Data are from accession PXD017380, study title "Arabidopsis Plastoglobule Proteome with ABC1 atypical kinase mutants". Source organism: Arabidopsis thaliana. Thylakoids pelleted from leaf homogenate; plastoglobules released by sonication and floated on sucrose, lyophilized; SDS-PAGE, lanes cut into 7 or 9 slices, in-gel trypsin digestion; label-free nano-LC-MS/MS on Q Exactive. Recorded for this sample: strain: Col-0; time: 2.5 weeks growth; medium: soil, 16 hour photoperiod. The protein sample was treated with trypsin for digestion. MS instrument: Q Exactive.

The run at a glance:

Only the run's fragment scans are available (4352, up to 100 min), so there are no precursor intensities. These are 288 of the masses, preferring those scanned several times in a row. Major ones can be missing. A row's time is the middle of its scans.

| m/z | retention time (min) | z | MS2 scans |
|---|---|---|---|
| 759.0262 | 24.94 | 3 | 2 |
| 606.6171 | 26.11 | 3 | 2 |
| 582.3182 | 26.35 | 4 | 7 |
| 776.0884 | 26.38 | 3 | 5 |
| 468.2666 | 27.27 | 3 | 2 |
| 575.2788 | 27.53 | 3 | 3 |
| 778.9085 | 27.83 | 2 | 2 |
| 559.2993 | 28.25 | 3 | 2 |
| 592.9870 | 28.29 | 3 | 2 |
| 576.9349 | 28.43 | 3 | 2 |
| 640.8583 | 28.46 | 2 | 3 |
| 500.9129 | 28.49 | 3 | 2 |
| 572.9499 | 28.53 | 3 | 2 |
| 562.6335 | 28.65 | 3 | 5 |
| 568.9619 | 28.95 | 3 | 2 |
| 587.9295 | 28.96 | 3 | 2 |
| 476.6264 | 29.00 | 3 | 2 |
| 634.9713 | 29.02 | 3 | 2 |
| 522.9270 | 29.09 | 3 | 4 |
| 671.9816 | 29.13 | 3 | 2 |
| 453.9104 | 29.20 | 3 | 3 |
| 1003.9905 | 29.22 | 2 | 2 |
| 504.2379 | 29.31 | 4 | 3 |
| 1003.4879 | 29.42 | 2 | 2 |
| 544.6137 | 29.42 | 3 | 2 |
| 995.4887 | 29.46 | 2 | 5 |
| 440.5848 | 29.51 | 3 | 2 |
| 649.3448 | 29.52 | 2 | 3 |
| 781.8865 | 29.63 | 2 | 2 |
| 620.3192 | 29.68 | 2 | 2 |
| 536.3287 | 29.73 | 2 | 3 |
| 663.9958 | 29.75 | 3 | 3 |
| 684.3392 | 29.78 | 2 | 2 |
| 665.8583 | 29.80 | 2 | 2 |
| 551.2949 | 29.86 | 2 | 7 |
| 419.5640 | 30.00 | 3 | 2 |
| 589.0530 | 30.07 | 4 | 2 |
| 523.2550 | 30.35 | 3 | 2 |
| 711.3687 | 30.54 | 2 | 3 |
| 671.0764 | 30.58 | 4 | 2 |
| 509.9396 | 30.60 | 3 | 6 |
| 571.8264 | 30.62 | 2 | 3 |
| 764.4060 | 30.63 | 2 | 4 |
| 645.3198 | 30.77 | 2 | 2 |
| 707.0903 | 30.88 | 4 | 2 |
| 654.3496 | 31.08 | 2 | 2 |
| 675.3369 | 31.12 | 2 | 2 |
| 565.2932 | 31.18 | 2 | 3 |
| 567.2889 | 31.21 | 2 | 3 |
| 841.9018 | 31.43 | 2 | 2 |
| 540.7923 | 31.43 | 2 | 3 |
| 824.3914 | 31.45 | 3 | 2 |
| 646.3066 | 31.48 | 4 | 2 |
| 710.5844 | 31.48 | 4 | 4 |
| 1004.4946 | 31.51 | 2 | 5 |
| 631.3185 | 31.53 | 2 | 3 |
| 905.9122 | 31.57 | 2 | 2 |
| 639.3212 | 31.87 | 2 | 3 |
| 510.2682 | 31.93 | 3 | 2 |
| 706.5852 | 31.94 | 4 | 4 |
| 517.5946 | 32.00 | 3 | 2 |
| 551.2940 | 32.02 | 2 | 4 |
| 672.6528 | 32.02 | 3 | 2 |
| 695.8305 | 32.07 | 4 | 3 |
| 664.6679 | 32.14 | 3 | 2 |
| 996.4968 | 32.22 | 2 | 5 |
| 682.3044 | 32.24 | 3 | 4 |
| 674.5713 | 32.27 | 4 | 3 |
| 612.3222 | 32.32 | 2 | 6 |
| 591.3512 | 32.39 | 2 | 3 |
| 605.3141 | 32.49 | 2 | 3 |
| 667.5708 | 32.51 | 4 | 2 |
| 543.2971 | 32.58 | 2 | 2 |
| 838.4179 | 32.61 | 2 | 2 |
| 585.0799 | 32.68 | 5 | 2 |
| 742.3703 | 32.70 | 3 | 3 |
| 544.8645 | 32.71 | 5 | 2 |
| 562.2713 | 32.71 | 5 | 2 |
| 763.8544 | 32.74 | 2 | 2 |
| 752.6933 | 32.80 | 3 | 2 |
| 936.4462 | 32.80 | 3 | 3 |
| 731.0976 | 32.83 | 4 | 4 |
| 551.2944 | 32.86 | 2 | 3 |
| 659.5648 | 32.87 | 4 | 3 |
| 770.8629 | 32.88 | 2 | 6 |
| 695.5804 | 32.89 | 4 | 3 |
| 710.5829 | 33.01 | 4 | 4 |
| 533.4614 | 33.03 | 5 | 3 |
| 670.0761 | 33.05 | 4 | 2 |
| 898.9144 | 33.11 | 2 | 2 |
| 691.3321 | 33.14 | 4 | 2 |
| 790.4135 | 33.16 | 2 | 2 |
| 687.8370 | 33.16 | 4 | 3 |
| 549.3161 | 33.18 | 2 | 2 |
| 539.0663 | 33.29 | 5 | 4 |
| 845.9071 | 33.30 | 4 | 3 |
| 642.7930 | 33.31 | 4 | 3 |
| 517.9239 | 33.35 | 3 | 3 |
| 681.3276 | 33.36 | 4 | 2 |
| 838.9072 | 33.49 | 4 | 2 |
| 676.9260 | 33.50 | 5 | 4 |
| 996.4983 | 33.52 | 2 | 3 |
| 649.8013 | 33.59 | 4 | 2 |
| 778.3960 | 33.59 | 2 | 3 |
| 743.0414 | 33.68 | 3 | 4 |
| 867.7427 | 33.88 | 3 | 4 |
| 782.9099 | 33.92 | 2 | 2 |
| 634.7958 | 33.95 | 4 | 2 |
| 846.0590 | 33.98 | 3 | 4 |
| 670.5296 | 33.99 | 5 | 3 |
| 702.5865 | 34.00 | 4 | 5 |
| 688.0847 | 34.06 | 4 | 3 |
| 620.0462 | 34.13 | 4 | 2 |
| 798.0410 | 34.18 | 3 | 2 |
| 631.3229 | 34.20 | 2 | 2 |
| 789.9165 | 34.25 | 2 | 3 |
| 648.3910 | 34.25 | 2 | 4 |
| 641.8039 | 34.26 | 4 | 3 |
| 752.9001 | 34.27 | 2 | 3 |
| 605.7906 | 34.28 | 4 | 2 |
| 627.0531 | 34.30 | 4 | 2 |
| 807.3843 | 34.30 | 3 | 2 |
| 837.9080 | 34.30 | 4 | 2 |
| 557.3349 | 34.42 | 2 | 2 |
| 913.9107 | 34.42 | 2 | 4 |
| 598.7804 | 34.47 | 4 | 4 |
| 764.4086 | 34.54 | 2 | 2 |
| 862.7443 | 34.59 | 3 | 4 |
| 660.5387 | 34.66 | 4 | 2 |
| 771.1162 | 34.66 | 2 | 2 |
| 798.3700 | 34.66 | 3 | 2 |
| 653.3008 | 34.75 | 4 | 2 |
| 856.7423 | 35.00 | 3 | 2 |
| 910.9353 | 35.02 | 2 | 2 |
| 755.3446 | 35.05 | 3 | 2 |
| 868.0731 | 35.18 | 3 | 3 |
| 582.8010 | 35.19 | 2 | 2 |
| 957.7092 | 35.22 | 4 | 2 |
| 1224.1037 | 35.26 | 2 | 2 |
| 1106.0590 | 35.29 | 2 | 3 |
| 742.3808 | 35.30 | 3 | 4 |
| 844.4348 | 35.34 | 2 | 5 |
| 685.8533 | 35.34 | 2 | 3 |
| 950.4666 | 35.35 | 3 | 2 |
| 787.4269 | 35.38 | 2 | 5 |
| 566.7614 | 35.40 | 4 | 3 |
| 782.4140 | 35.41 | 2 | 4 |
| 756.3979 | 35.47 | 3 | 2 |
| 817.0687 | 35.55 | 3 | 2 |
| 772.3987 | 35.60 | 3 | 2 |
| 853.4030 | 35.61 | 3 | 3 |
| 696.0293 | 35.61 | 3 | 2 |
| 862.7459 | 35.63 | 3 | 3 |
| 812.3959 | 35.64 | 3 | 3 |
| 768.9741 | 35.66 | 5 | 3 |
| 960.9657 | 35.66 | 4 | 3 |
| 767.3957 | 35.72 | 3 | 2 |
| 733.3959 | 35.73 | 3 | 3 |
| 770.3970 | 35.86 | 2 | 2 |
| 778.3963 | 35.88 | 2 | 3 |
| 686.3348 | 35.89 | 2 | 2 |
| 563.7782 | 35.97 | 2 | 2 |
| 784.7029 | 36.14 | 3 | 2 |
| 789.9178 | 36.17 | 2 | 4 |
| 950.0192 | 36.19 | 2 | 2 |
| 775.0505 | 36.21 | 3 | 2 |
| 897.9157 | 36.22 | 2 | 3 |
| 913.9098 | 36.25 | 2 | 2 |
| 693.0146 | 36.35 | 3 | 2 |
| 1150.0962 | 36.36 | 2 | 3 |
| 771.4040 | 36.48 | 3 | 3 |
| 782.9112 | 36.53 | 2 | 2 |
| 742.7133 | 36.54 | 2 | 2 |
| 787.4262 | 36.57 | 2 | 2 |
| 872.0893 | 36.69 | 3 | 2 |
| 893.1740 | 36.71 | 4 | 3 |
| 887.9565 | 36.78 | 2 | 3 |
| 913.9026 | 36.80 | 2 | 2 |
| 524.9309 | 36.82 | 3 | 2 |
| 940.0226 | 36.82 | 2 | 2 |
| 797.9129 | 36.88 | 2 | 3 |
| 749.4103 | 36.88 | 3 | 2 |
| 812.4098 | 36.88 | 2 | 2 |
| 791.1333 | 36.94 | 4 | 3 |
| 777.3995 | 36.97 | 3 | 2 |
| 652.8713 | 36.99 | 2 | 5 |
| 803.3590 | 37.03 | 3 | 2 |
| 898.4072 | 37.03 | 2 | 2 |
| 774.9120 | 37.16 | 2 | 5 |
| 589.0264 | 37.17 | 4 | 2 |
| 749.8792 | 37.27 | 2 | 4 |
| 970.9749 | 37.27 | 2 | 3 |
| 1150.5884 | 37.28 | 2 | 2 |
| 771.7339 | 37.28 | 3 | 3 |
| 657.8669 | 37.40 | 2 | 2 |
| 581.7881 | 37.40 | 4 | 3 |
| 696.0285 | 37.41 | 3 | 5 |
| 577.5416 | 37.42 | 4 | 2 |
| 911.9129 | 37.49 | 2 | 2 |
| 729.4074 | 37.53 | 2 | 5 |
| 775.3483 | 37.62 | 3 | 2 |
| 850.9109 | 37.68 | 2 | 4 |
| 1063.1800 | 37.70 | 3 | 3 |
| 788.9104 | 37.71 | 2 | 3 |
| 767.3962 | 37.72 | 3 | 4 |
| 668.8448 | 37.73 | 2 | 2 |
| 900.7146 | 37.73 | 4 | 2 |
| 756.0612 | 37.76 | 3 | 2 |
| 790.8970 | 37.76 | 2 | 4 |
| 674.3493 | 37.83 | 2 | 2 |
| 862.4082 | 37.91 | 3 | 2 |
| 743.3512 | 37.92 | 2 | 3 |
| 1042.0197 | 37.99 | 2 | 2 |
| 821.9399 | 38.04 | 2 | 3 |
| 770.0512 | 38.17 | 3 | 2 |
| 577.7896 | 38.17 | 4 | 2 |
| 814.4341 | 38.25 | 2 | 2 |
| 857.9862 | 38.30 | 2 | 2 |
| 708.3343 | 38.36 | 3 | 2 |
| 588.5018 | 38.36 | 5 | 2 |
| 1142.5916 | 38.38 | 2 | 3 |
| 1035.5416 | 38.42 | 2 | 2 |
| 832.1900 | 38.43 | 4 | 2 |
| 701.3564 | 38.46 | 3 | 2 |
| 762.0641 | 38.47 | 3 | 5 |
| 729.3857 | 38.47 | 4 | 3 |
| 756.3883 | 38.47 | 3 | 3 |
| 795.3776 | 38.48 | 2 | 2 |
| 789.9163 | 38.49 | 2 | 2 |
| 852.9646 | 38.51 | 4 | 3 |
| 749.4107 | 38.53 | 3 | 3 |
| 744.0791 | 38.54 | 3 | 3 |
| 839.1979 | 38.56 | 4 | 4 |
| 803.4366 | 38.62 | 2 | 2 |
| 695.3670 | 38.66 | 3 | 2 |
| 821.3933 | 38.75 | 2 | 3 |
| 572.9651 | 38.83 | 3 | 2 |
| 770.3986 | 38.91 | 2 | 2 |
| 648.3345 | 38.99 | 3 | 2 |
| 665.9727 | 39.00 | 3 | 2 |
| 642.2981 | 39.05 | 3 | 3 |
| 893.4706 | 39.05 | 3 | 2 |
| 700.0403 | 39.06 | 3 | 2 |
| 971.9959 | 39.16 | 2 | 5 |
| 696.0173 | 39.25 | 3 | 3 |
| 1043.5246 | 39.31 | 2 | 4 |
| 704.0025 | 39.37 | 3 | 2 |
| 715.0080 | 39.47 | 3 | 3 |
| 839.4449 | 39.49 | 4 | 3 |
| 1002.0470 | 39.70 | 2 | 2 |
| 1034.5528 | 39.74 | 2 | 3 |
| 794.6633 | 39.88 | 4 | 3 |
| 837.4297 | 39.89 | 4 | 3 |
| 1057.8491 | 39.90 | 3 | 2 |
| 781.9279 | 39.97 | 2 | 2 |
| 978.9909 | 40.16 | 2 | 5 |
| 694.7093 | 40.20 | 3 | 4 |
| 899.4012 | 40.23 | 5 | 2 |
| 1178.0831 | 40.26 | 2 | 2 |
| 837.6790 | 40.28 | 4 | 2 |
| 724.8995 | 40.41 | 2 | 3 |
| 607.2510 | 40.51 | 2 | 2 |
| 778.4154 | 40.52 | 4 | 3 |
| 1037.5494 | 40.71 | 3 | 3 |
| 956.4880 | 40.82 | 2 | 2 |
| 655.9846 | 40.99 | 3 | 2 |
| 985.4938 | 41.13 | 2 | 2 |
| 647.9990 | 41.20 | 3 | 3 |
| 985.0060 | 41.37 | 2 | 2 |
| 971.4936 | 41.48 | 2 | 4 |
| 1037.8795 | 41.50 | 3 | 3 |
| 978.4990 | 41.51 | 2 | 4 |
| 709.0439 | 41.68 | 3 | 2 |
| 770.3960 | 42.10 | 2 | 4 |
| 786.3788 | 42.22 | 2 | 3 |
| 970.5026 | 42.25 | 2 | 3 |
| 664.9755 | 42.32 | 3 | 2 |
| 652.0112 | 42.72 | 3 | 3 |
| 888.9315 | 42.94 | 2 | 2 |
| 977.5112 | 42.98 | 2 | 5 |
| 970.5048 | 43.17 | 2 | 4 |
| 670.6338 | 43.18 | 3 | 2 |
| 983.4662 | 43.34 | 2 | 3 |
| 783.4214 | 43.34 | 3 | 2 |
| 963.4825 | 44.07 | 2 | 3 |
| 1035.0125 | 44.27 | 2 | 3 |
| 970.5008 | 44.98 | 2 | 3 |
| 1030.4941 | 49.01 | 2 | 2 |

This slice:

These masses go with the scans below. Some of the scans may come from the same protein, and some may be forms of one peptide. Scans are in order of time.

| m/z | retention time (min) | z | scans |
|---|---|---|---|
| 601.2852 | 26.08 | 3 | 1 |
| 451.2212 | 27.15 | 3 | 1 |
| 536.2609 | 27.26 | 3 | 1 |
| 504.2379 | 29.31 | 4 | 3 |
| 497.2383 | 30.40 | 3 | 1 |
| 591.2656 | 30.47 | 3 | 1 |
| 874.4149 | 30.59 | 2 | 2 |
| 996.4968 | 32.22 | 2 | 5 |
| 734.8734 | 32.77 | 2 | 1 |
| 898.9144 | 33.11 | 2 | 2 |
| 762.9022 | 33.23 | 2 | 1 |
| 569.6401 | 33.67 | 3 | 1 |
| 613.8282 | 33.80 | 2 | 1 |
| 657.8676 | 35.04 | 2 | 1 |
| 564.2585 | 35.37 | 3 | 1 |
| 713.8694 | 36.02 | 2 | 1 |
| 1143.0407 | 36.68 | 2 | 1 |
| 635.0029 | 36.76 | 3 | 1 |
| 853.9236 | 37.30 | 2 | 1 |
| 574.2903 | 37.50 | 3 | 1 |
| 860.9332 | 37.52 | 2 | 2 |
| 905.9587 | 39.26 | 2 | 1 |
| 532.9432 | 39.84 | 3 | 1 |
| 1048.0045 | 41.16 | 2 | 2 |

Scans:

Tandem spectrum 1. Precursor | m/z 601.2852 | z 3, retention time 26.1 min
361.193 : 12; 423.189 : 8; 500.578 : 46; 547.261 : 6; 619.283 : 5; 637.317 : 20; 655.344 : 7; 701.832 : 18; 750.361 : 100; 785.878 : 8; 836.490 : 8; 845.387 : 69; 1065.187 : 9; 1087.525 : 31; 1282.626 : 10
Matches: {"GSSAPESVNKPEEEWR": 0.99}
Annotation: 750.361 [y(12) 2+] | 845.387 [y(6)] | 1087.525 [y(8)] | 637.317 [y(10) 2+] | 701.832 [y(11) 2+] | 361.193 [y(2)] | 423.189 [y(6) 2+] | 785.878 [y(13) 2+] | 655.344 [internal-PESVNK] | 619.283 [y(4)]

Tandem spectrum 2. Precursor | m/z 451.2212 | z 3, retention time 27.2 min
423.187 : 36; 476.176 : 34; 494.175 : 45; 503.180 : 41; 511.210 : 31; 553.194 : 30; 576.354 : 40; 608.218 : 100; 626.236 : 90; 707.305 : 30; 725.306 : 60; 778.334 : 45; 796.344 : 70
Matches: {"NVGSVVAVDQDPK + an aluminium ion in place of three protons (+23.958 Da) (site open)": 0.40}
Annotation: 608.218 [y(5)-H2O] | 626.236 [y(5)] | 796.344 [y(7)] | 725.306 [y(6)] | 494.175 [y(4)-NH3] | 778.334 [y(7)-H2O] | 511.210 [y(4)] | 707.305 [y(6)-H2O]

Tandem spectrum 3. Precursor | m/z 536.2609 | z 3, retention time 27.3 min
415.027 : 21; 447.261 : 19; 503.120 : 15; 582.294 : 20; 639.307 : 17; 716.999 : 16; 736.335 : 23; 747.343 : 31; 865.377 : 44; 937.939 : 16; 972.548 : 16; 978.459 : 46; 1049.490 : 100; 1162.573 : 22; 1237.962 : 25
Matches: {"ISEDIALEC(+57.02)EGKDK": 0.99}
Annotation: 1049.490 [y(9)] | 978.459 [y(8)] | 865.377 [y(7)] | 747.343 [y(13) 2+] | 736.335 [y(6)] | 1162.573 [y(10)] | 447.261 [y(4)] | 639.307 [y(11) 2+]

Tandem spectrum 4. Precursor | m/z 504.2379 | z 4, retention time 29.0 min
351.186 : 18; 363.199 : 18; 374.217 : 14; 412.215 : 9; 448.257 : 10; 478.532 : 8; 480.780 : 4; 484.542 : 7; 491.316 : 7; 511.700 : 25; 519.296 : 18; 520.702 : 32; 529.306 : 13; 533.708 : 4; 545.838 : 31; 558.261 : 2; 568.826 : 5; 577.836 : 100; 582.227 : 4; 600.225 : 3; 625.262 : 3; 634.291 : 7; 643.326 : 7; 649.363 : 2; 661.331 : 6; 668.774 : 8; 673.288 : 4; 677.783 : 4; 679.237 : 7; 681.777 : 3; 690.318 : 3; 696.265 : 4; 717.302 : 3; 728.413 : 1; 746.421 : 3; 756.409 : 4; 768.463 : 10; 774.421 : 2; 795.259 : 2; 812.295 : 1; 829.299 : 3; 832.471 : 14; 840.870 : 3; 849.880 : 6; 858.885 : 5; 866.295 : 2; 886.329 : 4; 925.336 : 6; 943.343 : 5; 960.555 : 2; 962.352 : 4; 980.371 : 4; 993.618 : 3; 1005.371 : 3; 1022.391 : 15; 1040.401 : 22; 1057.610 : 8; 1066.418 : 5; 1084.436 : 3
Matches: {"VGPPPAPSGGLPGTDNSDQAR with an aluminium ion in place of three protons (+23.958 Da) (unlocalised)": 0.40}
Annotation: 519.296 [b(6)] | 374.217 [y(3)] | 448.257 [b(5)] | 1066.418 [y(10)-H2O] | 696.265 [y(6)-H2O] | 533.708 [y(10)-H2O 2+] | 582.227 [y(5)-H2O] | 1084.436 [y(10)] | 600.225 [y(5)] | 829.299 [y(7)] | 812.295 [y(7)-NH3]

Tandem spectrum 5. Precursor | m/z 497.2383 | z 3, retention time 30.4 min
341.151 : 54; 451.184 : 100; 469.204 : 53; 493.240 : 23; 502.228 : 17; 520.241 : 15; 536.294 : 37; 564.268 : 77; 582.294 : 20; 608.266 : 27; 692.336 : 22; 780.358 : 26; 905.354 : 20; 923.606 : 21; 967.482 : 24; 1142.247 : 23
Matches: {"QPDQLQTADGW(+31.99)AK": 0.85}
Annotation: 564.268 [b(5)-H2O] | 341.151 [b(3)] | 469.204 [b(4)] | 608.266 [y(5)] | 780.358 [y(7)] | 493.240 [y(4)] | 692.336 [b(6)-H2O] | 582.294 [b(5)]

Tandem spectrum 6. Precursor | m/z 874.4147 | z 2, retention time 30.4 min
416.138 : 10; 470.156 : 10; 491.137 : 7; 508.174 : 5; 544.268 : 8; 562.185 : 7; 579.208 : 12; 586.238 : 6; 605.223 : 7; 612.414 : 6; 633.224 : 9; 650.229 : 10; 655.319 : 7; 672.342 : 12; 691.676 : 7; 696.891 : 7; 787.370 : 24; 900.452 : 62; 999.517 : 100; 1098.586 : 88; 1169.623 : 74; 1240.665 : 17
Matches: {"YDDNAAVVIDQEGNPK": 0.99}
Annotation: 999.517 [y(9)] | 1098.586 [y(10)] | 1169.623 [y(11)] | 900.452 [y(8)] | 787.370 [y(7)] | 1240.665 [y(12)] | 579.208 [b(5)] | 672.342 [y(6)] | 650.229 [b(6)] | 633.224 [b(6)-NH3] | 544.268 [y(5)] | 562.185 [b(5)-NH3] | 491.137 [b(4)-NH3] | 655.319 [y(6)-NH3] | 508.174 [b(4)]

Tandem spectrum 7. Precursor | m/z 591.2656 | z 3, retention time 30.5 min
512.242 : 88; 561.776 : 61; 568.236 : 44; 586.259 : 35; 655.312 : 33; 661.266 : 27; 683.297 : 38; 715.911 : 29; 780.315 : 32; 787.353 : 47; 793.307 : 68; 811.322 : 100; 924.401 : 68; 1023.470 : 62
Matches: {"YDDNAAVVIDQEGNPK with an aluminium ion in place of three protons (+23.958 Da); the site is not settled": 0.40}
Annotation: 811.322 [y(7)] | 512.242 [y(9) 2+] | 924.401 [y(8)] | 793.307 [y(7)-H2O] | 1023.470 [y(9)] | 561.776 [y(10) 2+] | 568.236 [y(5)]

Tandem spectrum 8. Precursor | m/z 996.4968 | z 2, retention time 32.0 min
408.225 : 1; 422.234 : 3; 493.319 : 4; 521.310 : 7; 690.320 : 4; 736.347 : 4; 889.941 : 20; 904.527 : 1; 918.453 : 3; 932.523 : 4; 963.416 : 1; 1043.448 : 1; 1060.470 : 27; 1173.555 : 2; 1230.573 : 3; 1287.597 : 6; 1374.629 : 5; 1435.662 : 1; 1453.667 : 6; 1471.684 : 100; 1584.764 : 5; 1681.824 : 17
Matches: {"VGGPPLPSGGLPGTDNSDQAR": 0.99}
Annotation: 1471.684 [y(15)] | 1060.470 [y(10)] | 889.941 [y(18) 2+] | 1681.824 [y(17)] | 521.310 [b(6)] | 1453.667 [y(15)-H2O] | 1287.597 [y(13)] | 1374.629 [y(14)] | 1584.764 [y(16)] | 932.523 [b(11)] | 690.320 [y(6)] | 736.347 [y(15) 2+] | 1230.573 [y(12)] | 918.453 [y(19) 2+] | 1173.555 [y(11)] | 408.225 [b(5)] | 1043.448 [y(10)-NH3] | 963.416 [y(9)] | 904.527 [a(11)]

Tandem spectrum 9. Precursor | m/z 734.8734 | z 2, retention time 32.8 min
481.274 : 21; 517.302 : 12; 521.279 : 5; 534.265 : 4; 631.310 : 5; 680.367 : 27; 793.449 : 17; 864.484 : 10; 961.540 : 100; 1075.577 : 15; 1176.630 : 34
Matches: {"YETNPALYGELAK": 0.99}
Annotation: 961.540 [y(9)] | 1176.630 [y(11)] | 680.367 [y(6)] | 481.274 [y(9) 2+] | 793.449 [y(7)] | 1075.577 [y(10)] | 517.302 [y(5)] | 864.484 [y(8)] | 631.310 [internal-PALYGE]

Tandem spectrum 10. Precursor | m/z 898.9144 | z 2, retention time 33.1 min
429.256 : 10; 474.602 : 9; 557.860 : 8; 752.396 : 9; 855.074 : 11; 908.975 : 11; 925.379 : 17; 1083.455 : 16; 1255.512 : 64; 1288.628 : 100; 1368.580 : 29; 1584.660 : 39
Matches: {"VISELGDSAFED(+14.02)QC(+57.02)GR": 0.20, "VISELGDSAFE(+14.02)DQC(+57.02)GR": 0.15}
Too few site-determining ions to place the modification firmly.
Annotation, assuming the first: 1255.512 [y(11)] | 1584.660 [y(14)] | 1368.580 [y(12)] | 925.379 [y(7)] | 1083.455 [y(9)]

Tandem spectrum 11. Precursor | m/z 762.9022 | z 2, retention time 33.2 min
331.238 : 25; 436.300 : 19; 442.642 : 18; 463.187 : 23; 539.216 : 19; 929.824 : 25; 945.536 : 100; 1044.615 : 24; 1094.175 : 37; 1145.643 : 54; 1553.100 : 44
Matches: {"YSETVSSLNNVLAK": 0.90}
Annotation: 945.536 [y(9)] | 1145.643 [y(11)] | 331.238 [y(3)] | 1044.615 [y(10)] | 463.187 [b(4)-H2O]

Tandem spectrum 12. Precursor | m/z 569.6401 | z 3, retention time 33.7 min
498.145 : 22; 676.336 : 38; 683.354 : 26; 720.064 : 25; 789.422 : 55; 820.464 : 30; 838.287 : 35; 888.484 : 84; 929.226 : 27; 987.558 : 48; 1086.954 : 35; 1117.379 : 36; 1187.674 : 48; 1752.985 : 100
Matches: {"YGADITVVVIDEEKR": 0.90}
Annotation: 888.484 [y(7)] | 789.422 [y(6)] | 987.558 [y(8)] | 1187.674 [y(10)] | 676.336 [y(5)]

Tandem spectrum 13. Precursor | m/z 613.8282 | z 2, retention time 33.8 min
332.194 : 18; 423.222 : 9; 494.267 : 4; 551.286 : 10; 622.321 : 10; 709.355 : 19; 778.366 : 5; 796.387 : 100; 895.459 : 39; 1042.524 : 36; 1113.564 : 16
Matches: {"LAFVSSAGAFEK": 0.99}
Annotation: 796.387 [y(8)] | 895.459 [y(9)] | 1042.524 [y(10)] | 709.355 [y(7)] | 332.194 [b(3)] | 1113.564 [y(11)] | 622.321 [y(6)] | 551.286 [y(5)] | 423.222 [y(3)] | 778.366 [y(8)-H2O] | 494.267 [y(4)]

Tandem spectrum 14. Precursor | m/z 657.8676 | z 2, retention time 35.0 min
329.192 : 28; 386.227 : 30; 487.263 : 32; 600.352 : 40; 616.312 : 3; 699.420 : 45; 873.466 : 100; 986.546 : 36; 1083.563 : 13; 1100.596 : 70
Matches: {"TLNLC(+71.04)VLTPNR": 0.90}
Annotation: 873.466 [y(7)] | 1100.596 [y(9)] | 699.420 [y(6)] | 600.352 [y(5)] | 986.546 [y(8)] | 487.263 [y(4)] | 1083.563 [y(9)-NH3] | 616.312 [b(5)]

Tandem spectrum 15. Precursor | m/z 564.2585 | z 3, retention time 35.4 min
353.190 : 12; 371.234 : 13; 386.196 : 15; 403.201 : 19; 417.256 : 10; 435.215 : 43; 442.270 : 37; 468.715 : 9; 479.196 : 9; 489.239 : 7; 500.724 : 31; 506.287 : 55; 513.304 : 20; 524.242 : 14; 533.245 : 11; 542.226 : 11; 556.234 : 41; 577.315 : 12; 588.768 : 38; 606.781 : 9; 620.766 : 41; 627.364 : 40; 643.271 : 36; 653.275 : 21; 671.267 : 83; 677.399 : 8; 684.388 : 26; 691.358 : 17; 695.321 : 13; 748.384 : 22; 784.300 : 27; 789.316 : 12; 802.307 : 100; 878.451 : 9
Matches: {"EQIFEMPTGGAAIM(+15.99)R plus an aluminium ion in place of three protons (+23.958 Da), site not determined": 0.40}
Annotation: 802.307 [b(6)] | 671.267 [b(5)] | 627.364 [y(7)-CH4SO] | 643.271 [a(5)] | 784.300 [b(6)-H2O] | 403.201 [internal-AAIM(+15.99)] | 691.358 [y(7)] | 577.315 [y(5)] | 542.226 [b(4)]

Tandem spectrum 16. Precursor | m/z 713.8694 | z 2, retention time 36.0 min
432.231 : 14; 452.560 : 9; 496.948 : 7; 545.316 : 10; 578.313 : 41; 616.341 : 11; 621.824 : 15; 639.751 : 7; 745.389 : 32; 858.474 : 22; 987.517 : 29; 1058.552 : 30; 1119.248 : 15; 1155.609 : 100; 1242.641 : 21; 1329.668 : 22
Matches: {"PSSPAELEALMGPK": 0.99}
Annotation: 1155.609 [y(11)] | 578.313 [y(11) 2+] | 745.389 [y(7)] | 1058.552 [y(10)] | 987.517 [y(9)] | 1329.668 [y(13)] | 858.474 [y(8)] | 1242.641 [y(12)] | 621.824 [y(12) 2+] | 432.231 [y(4)] | 616.341 [y(6)] | 545.316 [y(5)]

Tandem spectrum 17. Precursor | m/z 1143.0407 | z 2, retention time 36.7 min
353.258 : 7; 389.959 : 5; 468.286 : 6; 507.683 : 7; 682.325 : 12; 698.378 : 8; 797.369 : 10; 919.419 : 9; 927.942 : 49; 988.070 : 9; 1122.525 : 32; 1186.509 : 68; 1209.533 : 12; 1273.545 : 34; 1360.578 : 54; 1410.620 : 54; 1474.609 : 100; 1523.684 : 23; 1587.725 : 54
Matches: {"LTESPGLINSSPYEDGW(+31.99)M(+15.99)IK": 0.40}
Annotation: 1474.609 [y(12)] | 1186.509 [y(9)] | 1587.725 [y(13)] | 1360.578 [y(11)] | 1410.620 [y(12)-CH4SO] | 927.942 [y(16) 2+] | 1273.545 [y(10)] | 682.325 [y(5)] | 919.419 [y(16)-NH3 2+] | 698.378 [b(7)]

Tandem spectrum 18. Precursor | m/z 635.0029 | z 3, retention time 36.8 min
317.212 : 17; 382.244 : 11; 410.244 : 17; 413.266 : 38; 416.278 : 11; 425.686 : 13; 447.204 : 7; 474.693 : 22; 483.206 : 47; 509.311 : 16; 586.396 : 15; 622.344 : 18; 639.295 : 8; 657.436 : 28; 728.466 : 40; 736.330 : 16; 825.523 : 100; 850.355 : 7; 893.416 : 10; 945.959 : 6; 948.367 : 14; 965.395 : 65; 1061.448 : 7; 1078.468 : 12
Matches: {"VGQAIENNDLPAAGLVLGK with an aluminium ion in place of three protons (+23.958 Da) (unlocalised)": 0.40}
Annotation: 825.523 [y(9)] | 965.395 [b(9)] | 728.466 [y(8)] | 413.266 [y(9) 2+] | 657.436 [y(7)] | 410.244 [internal-PAAGL] | 736.330 [b(7)] | 509.311 [internal-PAAGLV] | 586.396 [y(6)] | 948.367 [b(9)-NH3] | 1078.468 [b(10)] | 1061.448 [b(10)-NH3] | 850.355 [b(8)]

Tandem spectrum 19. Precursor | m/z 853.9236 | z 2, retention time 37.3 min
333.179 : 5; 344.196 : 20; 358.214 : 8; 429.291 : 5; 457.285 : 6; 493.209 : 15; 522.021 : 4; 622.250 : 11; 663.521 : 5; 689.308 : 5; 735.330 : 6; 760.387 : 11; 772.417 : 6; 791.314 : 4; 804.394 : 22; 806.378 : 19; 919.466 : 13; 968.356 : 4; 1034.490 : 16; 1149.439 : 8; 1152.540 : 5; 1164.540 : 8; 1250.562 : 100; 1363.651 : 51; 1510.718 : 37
Matches: {"VPFISEDIALEC(+57.02)EGK": 0.99}
Annotation: 1250.562 [y(11)] | 1363.651 [y(12)] | 1510.718 [y(13)] | 804.394 [y(14) 2+] | 344.196 [b(3)] | 806.378 [y(7)] | 1034.490 [y(9)] | 493.209 [y(4)] | 919.466 [y(8)] | 622.250 [y(5)] | 358.214 [internal-PFI] | 735.330 [y(6)] | 457.285 [b(4)] | 333.179 [y(3)] | 429.291 [a(4)]

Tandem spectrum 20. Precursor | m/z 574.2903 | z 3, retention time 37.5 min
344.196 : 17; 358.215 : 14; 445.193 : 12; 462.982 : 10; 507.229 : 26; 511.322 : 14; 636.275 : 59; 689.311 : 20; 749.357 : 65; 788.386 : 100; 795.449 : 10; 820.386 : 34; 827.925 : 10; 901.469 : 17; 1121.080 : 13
Matches: {"VPFISEDIALEC(+57.02)E(+14.02)GK": 0.35}
Annotation: 788.386 [b(7)] | 749.357 [y(6)] | 636.275 [y(5)] | 820.386 [y(7)] | 507.229 [y(4)] | 344.196 [b(3)] | 901.469 [b(8)] | 358.215 [internal-PFI] | 445.193 [internal-ISED]

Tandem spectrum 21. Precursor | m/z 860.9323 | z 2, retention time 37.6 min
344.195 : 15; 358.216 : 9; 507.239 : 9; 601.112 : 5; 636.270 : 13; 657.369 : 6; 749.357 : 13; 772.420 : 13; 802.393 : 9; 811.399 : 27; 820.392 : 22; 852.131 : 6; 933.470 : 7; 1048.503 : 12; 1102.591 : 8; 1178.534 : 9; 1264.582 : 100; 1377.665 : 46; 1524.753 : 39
Matches: {"VPFISEDIALE(+14.02)C(+57.02)EGK": 0.45, "VPFISEDIALEC(+57.02)E(+14.02)GK": 0.45}
Too few site-determining ions to place the modification firmly.
Annotation, assuming the first: 1264.582 [y(11)] | 1377.665 [y(12)] | 811.399 [y(14) 2+] | 820.392 [y(7)] | 344.195 [b(3)] | 749.357 [y(6)] | 636.270 [y(5)] | 1048.503 [y(9)] | 802.393 [y(14)-H2O 2+] | 358.216 [internal-PFI] | 933.470 [y(8)]

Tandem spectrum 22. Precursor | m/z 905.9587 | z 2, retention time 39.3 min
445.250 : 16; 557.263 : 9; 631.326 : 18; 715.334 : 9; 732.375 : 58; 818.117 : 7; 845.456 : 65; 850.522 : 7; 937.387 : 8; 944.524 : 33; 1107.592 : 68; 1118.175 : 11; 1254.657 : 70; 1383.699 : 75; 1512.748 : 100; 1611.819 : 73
Matches: {"AQVEEFYVITWNSPK": 0.99}
Annotation: 1512.748 [y(12)] | 1383.699 [y(11)] | 1611.819 [y(13)] | 1254.657 [y(10)] | 1107.592 [y(9)] | 845.456 [y(7)] | 732.375 [y(6)] | 944.524 [y(8)] | 631.326 [y(5)] | 445.250 [y(4)] | 557.263 [b(5)] | 715.334 [y(6)-NH3]

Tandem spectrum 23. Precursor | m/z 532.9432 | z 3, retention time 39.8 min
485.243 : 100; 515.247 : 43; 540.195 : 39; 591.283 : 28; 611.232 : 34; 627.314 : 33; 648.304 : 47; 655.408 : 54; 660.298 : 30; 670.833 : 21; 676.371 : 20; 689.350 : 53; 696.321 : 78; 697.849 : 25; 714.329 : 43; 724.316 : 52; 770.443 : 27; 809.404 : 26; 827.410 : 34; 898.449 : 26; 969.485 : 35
Matches: {"ALDSQIAALSEDIVK with an aluminium ion in place of three protons (+23.958 Da); the site is not settled": 0.40}
Annotation: 485.243 [y(9) 2+] | 696.321 [y(6)-H2O] | 515.247 [b(5)] | 714.329 [y(6)] | 969.485 [y(9)] | 827.410 [y(7)] | 809.404 [y(7)-H2O] | 898.449 [y(8)] | 697.849 [y(13)-H2O 2+]

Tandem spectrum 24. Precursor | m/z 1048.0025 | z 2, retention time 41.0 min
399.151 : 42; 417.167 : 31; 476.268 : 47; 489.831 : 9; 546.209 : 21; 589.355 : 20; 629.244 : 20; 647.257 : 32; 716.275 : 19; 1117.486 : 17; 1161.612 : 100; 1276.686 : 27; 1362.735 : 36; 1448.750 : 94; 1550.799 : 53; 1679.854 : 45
Matches: {"(+42.01)-ASSEETSSIDTNELITDLK": 0.40}
Annotation: 1161.612 [y(10)] | 1448.750 [y(13)] | 476.268 [y(4)] | 399.151 [b(4)-H2O] | 647.257 [b(6)] | 417.167 [b(4)] | 546.209 [b(5)] | 629.244 [b(6)-H2O] | 589.355 [y(5)] | 716.275 [b(7)-H2O]

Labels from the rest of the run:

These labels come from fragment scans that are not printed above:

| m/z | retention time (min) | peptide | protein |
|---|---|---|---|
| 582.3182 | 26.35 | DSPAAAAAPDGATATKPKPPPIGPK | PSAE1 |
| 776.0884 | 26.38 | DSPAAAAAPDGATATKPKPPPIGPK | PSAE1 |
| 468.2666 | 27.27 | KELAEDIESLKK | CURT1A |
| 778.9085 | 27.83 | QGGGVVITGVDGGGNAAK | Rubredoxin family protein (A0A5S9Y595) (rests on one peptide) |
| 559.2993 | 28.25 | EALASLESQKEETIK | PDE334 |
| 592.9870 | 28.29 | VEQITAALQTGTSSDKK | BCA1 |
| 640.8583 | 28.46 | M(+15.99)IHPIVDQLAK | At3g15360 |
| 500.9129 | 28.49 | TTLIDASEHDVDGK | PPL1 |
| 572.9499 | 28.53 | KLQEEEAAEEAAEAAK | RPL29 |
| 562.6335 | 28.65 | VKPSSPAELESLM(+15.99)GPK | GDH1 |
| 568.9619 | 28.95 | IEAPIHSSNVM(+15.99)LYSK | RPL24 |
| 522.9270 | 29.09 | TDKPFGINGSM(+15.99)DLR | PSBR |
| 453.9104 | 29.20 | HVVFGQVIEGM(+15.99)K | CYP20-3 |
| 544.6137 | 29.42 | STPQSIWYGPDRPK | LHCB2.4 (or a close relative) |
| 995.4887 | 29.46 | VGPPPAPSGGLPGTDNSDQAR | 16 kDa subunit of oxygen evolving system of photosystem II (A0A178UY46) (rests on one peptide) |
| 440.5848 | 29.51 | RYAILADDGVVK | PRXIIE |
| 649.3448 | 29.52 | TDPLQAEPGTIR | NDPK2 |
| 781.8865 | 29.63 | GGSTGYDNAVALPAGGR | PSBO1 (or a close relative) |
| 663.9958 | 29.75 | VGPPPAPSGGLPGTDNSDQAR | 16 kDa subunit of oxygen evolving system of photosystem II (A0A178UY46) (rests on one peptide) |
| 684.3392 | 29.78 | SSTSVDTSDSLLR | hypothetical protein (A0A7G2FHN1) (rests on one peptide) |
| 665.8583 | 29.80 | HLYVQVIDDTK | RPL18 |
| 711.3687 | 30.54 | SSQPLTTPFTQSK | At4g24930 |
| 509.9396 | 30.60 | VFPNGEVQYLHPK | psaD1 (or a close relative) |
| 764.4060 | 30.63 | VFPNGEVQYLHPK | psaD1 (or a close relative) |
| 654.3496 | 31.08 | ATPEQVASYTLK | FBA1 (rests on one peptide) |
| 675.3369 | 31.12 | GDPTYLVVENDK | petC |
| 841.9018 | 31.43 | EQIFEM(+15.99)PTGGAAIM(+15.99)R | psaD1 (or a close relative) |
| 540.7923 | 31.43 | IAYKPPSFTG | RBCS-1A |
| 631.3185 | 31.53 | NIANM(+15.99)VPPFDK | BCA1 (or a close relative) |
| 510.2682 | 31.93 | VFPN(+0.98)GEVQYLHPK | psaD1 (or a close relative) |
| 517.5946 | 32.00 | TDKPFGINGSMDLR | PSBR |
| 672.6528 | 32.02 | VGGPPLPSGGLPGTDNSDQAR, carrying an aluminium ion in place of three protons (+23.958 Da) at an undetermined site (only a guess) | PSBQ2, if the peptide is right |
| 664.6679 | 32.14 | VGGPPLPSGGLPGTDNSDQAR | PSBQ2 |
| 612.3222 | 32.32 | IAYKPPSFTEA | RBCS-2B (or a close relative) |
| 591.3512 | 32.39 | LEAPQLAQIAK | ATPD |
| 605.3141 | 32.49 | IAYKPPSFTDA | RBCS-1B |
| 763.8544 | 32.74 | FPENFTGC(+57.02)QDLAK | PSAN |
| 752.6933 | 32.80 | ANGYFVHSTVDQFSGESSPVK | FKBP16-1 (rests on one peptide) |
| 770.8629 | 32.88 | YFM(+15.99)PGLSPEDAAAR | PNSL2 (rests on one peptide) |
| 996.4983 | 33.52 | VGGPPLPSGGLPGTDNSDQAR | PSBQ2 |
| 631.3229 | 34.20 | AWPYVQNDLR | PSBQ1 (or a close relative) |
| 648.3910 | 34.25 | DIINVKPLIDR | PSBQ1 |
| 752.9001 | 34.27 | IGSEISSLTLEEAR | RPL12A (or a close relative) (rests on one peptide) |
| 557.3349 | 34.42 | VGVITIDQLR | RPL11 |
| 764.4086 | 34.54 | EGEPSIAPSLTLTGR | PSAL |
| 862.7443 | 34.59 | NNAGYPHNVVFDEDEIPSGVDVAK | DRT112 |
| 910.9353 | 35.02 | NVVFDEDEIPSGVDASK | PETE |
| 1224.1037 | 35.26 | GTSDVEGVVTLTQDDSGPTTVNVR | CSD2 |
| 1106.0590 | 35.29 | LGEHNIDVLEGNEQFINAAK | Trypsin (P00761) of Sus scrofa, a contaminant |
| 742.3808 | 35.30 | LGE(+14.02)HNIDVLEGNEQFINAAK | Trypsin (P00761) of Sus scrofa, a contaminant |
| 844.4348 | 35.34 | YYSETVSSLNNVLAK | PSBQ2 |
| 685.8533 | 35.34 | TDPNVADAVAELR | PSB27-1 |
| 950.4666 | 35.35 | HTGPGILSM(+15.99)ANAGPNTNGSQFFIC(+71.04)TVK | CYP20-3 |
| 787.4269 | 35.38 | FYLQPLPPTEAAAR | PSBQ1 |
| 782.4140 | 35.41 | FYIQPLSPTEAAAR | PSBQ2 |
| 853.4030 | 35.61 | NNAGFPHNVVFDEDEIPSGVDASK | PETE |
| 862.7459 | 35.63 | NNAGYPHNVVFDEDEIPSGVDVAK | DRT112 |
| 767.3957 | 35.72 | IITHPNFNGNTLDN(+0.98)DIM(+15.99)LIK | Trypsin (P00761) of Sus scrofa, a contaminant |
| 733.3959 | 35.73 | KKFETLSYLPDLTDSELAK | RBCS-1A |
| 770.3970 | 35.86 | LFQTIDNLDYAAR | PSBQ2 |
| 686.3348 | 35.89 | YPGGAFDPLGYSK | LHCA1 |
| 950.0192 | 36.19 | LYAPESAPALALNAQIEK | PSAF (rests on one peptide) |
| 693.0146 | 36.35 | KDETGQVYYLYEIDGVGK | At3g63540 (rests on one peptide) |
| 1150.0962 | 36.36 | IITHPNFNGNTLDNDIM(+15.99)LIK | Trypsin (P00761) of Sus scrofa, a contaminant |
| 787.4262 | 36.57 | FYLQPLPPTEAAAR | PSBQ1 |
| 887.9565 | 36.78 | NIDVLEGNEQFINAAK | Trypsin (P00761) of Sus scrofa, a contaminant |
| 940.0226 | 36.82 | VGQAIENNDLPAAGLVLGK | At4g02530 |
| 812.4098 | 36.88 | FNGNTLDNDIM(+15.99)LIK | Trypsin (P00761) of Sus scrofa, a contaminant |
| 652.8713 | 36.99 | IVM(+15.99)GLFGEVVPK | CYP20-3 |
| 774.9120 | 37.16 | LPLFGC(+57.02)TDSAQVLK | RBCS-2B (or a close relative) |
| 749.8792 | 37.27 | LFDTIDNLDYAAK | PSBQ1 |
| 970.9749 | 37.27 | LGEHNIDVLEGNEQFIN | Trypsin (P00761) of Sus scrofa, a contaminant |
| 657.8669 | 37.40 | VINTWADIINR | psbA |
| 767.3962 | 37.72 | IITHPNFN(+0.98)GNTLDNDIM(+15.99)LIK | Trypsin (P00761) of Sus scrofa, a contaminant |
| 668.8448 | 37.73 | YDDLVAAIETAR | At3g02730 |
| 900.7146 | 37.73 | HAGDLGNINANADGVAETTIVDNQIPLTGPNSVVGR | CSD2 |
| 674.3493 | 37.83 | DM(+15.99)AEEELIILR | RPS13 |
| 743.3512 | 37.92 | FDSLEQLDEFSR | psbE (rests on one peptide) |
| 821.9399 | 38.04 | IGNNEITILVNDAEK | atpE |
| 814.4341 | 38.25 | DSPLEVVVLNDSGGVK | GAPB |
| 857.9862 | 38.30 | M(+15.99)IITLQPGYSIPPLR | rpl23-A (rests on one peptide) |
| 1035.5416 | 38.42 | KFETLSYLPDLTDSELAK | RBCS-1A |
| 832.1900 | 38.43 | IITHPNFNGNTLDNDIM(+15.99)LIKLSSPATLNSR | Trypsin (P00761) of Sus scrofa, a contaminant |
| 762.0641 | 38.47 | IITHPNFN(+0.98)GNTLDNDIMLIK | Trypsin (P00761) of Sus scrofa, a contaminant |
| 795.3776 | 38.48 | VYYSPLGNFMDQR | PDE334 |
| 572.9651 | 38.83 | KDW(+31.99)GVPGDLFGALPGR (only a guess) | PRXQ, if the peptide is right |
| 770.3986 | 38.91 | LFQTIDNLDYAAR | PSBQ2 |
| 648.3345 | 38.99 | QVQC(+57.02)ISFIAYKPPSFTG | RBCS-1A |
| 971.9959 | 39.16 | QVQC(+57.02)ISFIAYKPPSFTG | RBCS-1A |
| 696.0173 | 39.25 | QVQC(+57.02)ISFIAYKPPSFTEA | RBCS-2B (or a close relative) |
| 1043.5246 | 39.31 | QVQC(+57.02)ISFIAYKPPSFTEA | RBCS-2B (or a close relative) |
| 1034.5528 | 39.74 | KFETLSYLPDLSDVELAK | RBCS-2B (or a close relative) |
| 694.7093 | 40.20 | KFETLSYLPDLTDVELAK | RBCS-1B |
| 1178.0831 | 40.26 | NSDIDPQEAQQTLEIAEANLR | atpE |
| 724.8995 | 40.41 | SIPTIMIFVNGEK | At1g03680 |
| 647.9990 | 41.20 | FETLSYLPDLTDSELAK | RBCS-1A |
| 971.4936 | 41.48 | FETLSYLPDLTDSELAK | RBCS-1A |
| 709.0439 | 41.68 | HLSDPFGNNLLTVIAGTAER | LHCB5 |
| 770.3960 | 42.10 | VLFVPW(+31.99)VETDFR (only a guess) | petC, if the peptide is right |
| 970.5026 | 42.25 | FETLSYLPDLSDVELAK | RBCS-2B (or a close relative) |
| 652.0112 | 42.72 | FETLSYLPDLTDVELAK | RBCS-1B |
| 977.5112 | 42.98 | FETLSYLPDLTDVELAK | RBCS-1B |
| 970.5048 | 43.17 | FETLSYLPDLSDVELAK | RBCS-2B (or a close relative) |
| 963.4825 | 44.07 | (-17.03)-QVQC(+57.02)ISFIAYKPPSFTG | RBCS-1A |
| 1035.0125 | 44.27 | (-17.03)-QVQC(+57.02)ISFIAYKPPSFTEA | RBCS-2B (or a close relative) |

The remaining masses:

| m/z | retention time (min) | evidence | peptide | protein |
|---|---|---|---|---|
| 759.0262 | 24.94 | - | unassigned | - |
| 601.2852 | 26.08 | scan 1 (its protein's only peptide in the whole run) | GSSAPESVNKPEEEWR | MSRB2 (rests on one peptide) |
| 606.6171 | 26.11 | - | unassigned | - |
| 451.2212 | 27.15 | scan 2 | NVGSVVAVDQDPK, carrying an aluminium ion in place of three protons (+23.958 Da) at an undetermined site (only a guess) | PSAE1 (or a close relative), if the peptide is right |
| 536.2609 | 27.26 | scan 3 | ISEDIALEC(+57.02)EGKDK | PSAN |
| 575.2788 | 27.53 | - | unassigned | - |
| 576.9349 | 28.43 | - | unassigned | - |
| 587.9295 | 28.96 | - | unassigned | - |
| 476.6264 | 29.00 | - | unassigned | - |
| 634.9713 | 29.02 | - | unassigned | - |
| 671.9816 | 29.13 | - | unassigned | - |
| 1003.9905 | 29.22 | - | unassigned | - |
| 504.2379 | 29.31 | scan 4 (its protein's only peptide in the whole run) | VGPPPAPSGGLPGTDNSDQAR with an aluminium ion in place of three protons (+23.958 Da) (unlocalised) (only a guess) | 16 kDa subunit of oxygen evolving system of photosystem II (A0A178UY46), if the peptide is right (rests on one peptide) |
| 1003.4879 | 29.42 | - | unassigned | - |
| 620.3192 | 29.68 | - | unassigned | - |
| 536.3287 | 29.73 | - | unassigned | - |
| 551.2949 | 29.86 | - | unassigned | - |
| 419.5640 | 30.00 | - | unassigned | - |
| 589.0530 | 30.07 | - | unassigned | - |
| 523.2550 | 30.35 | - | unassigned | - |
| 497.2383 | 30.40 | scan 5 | QPDQLQTADGW(+31.99)AK | PSAL |
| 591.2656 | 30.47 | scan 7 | YDDNAAVVIDQEGNPK with an aluminium ion in place of three protons (+23.958 Da); the site is not settled (only a guess) | rpl14, if the peptide is right |
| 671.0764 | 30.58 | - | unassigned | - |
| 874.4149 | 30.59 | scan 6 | YDDNAAVVIDQEGNPK | rpl14 |
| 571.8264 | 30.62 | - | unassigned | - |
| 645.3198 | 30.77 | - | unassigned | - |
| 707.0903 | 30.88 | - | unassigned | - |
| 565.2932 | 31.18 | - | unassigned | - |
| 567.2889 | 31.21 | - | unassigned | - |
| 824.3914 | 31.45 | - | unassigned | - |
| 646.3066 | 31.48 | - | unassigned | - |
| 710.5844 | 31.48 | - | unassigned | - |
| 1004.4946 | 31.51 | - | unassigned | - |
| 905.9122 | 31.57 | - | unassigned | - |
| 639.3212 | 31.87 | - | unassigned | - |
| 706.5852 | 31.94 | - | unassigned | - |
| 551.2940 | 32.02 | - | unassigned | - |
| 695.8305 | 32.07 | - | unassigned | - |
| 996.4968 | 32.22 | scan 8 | VGGPPLPSGGLPGTDNSDQAR | PSBQ2 |
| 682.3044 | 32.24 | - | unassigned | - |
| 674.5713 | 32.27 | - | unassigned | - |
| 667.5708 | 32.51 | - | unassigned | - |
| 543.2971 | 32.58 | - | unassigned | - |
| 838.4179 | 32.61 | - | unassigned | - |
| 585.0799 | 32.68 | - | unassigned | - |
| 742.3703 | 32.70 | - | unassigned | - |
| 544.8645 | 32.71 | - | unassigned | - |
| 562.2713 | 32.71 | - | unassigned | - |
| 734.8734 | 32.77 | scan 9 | YETNPALYGELAK | BCA1 (or a close relative) |
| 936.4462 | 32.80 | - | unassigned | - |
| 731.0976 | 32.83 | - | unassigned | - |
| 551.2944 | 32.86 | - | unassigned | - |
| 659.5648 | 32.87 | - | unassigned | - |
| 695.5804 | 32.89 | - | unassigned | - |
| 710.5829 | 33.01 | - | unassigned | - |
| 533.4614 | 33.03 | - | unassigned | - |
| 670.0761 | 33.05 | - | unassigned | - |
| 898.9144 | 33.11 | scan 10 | VISELGDSAFED(+14.02)QC(+57.02)GR (only a guess) | BCA1, if the peptide is right |
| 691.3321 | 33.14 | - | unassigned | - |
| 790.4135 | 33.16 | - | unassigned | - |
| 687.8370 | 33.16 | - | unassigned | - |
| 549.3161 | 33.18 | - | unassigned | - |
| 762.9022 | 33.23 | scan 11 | YSETVSSLNNVLAK | PSBQ2 |
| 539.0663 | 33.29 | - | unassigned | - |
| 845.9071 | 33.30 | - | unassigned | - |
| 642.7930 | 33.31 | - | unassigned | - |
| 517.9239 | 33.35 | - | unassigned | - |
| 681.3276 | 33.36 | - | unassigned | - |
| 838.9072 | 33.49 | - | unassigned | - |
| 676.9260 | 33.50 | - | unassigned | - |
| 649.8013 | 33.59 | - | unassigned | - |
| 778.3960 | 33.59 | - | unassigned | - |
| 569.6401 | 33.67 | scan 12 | YGADITVVVIDEEKR | UspA domain-containing protein (A0A178UCV0) |
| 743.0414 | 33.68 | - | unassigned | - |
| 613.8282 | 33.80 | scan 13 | LAFVSSAGAFEK | At4g02530 |
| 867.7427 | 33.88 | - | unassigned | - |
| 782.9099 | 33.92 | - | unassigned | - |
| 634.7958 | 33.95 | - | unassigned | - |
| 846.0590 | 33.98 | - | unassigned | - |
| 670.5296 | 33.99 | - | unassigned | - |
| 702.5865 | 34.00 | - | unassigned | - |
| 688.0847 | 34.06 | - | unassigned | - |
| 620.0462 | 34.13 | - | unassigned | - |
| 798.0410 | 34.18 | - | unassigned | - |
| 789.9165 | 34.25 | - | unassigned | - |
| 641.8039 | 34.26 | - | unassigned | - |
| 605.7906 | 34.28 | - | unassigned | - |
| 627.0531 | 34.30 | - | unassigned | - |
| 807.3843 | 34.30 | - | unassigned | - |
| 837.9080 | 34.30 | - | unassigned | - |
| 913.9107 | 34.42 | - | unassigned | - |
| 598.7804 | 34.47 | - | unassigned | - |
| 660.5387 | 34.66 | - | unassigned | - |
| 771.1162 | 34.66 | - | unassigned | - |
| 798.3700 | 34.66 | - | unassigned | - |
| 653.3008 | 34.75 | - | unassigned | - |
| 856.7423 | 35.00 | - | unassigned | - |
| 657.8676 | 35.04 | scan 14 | TLNLC(+71.04)VLTPNR | atpE |
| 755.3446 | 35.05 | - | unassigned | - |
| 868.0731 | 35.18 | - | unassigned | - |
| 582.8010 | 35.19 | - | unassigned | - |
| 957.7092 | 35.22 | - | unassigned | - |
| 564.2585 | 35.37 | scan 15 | EQIFEMPTGGAAIM(+15.99)R with an aluminium ion in place of three protons (+23.958 Da) (unlocalised) (only a guess) | psaD1 (or a close relative), if the peptide is right |
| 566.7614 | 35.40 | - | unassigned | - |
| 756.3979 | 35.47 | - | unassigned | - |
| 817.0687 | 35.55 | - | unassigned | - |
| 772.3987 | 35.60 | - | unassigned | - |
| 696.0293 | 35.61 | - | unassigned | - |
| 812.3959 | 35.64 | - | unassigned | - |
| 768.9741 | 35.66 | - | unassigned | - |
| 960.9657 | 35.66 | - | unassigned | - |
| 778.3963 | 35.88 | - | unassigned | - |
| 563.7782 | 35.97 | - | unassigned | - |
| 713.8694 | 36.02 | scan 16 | PSSPAELEALMGPK | GDH3 |
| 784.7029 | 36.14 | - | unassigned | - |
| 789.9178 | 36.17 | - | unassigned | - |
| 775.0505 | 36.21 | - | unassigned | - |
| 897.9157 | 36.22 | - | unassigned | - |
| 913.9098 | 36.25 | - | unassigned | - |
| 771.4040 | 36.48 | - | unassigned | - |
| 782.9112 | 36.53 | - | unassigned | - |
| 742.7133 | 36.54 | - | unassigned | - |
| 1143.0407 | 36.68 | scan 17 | LTESPGLINSSPYEDGW(+31.99)M(+15.99)IK (only a guess) | GDH3 (or a close relative), if the peptide is right |
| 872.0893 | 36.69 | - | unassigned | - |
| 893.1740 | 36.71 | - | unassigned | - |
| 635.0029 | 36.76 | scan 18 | VGQAIENNDLPAAGLVLGK and an aluminium ion in place of three protons (+23.958 Da), position not fixed by the fragments (only a guess) | At4g02530, if the peptide is right |
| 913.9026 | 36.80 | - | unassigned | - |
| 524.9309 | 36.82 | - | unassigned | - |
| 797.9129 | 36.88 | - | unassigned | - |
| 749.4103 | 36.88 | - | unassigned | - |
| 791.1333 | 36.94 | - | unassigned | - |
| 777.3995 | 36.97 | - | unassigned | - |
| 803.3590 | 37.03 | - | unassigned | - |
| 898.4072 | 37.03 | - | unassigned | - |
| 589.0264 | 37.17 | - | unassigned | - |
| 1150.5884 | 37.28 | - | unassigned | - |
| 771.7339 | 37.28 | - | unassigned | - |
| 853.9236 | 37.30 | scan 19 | VPFISEDIALEC(+57.02)EGK | PSAN |
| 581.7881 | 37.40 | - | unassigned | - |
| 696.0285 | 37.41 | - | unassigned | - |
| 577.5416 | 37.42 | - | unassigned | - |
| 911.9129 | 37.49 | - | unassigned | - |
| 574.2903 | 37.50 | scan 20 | VPFISEDIALEC(+57.02)E(+14.02)GK (only a guess) | PSAN, if the peptide is right |
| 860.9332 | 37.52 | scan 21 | VPFISEDIALE(+14.02)C(+57.02)EGK (site uncertain) | PSAN |
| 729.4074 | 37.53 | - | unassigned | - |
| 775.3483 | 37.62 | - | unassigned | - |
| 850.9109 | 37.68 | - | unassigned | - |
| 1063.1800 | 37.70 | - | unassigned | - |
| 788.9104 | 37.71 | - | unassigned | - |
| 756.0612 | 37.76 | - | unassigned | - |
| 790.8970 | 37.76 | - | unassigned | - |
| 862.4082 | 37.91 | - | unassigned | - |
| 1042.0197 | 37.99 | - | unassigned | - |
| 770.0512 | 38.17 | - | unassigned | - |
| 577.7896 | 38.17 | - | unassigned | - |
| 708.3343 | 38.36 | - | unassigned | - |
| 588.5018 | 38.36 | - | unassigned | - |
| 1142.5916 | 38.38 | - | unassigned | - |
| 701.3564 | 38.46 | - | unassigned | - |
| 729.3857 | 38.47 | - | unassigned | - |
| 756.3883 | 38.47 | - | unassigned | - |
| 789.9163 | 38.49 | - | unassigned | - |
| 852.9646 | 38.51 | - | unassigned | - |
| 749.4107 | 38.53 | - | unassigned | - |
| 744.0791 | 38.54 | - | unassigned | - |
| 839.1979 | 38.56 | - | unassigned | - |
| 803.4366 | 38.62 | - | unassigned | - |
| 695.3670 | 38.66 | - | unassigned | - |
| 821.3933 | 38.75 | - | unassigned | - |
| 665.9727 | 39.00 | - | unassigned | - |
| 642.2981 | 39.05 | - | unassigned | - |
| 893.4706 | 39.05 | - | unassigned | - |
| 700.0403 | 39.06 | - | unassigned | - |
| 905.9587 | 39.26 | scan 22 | AQVEEFYVITWNSPK | psaD1 (or a close relative) |
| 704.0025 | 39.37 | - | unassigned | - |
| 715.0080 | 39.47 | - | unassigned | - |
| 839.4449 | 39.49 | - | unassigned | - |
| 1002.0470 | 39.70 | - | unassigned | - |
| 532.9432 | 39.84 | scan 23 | ALDSQIAALSEDIVK with an aluminium ion in place of three protons (+23.958 Da); the site is not settled (only a guess) | PDE334, if the peptide is right |
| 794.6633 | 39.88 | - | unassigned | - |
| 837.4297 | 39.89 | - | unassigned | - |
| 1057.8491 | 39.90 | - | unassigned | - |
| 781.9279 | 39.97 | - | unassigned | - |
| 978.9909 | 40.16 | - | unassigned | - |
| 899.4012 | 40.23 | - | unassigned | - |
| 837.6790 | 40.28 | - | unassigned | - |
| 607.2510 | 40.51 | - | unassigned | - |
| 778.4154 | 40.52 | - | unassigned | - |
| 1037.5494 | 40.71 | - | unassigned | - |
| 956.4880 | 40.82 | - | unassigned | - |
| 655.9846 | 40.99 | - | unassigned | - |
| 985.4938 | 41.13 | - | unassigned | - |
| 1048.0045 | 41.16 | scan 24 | (+42.01)-ASSEETSSIDTNELITDLK (only a guess) | CURT1A, if the peptide is right |
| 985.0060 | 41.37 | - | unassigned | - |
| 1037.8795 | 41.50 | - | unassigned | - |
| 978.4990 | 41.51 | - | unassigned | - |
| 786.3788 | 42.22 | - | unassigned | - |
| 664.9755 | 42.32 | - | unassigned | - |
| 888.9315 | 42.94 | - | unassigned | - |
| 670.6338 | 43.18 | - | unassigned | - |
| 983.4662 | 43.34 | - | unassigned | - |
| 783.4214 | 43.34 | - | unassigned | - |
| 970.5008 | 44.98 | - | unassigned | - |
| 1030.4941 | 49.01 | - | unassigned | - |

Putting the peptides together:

- Scans 3, 19 and 21: 2 peptides of Photosystem I reaction center subunit N, chloroplastic (PSAN, P49107). These scans cover residues 144-160 of its 171 residues. Scan 20 may belong here too.
- Scans 8 and 11: 2 peptides of Oxygen-evolving enhancer protein 3-2, chloroplastic (PSBQ2, Q41932). These scans cover residues 89-109 and 215-228 of its 230 residues.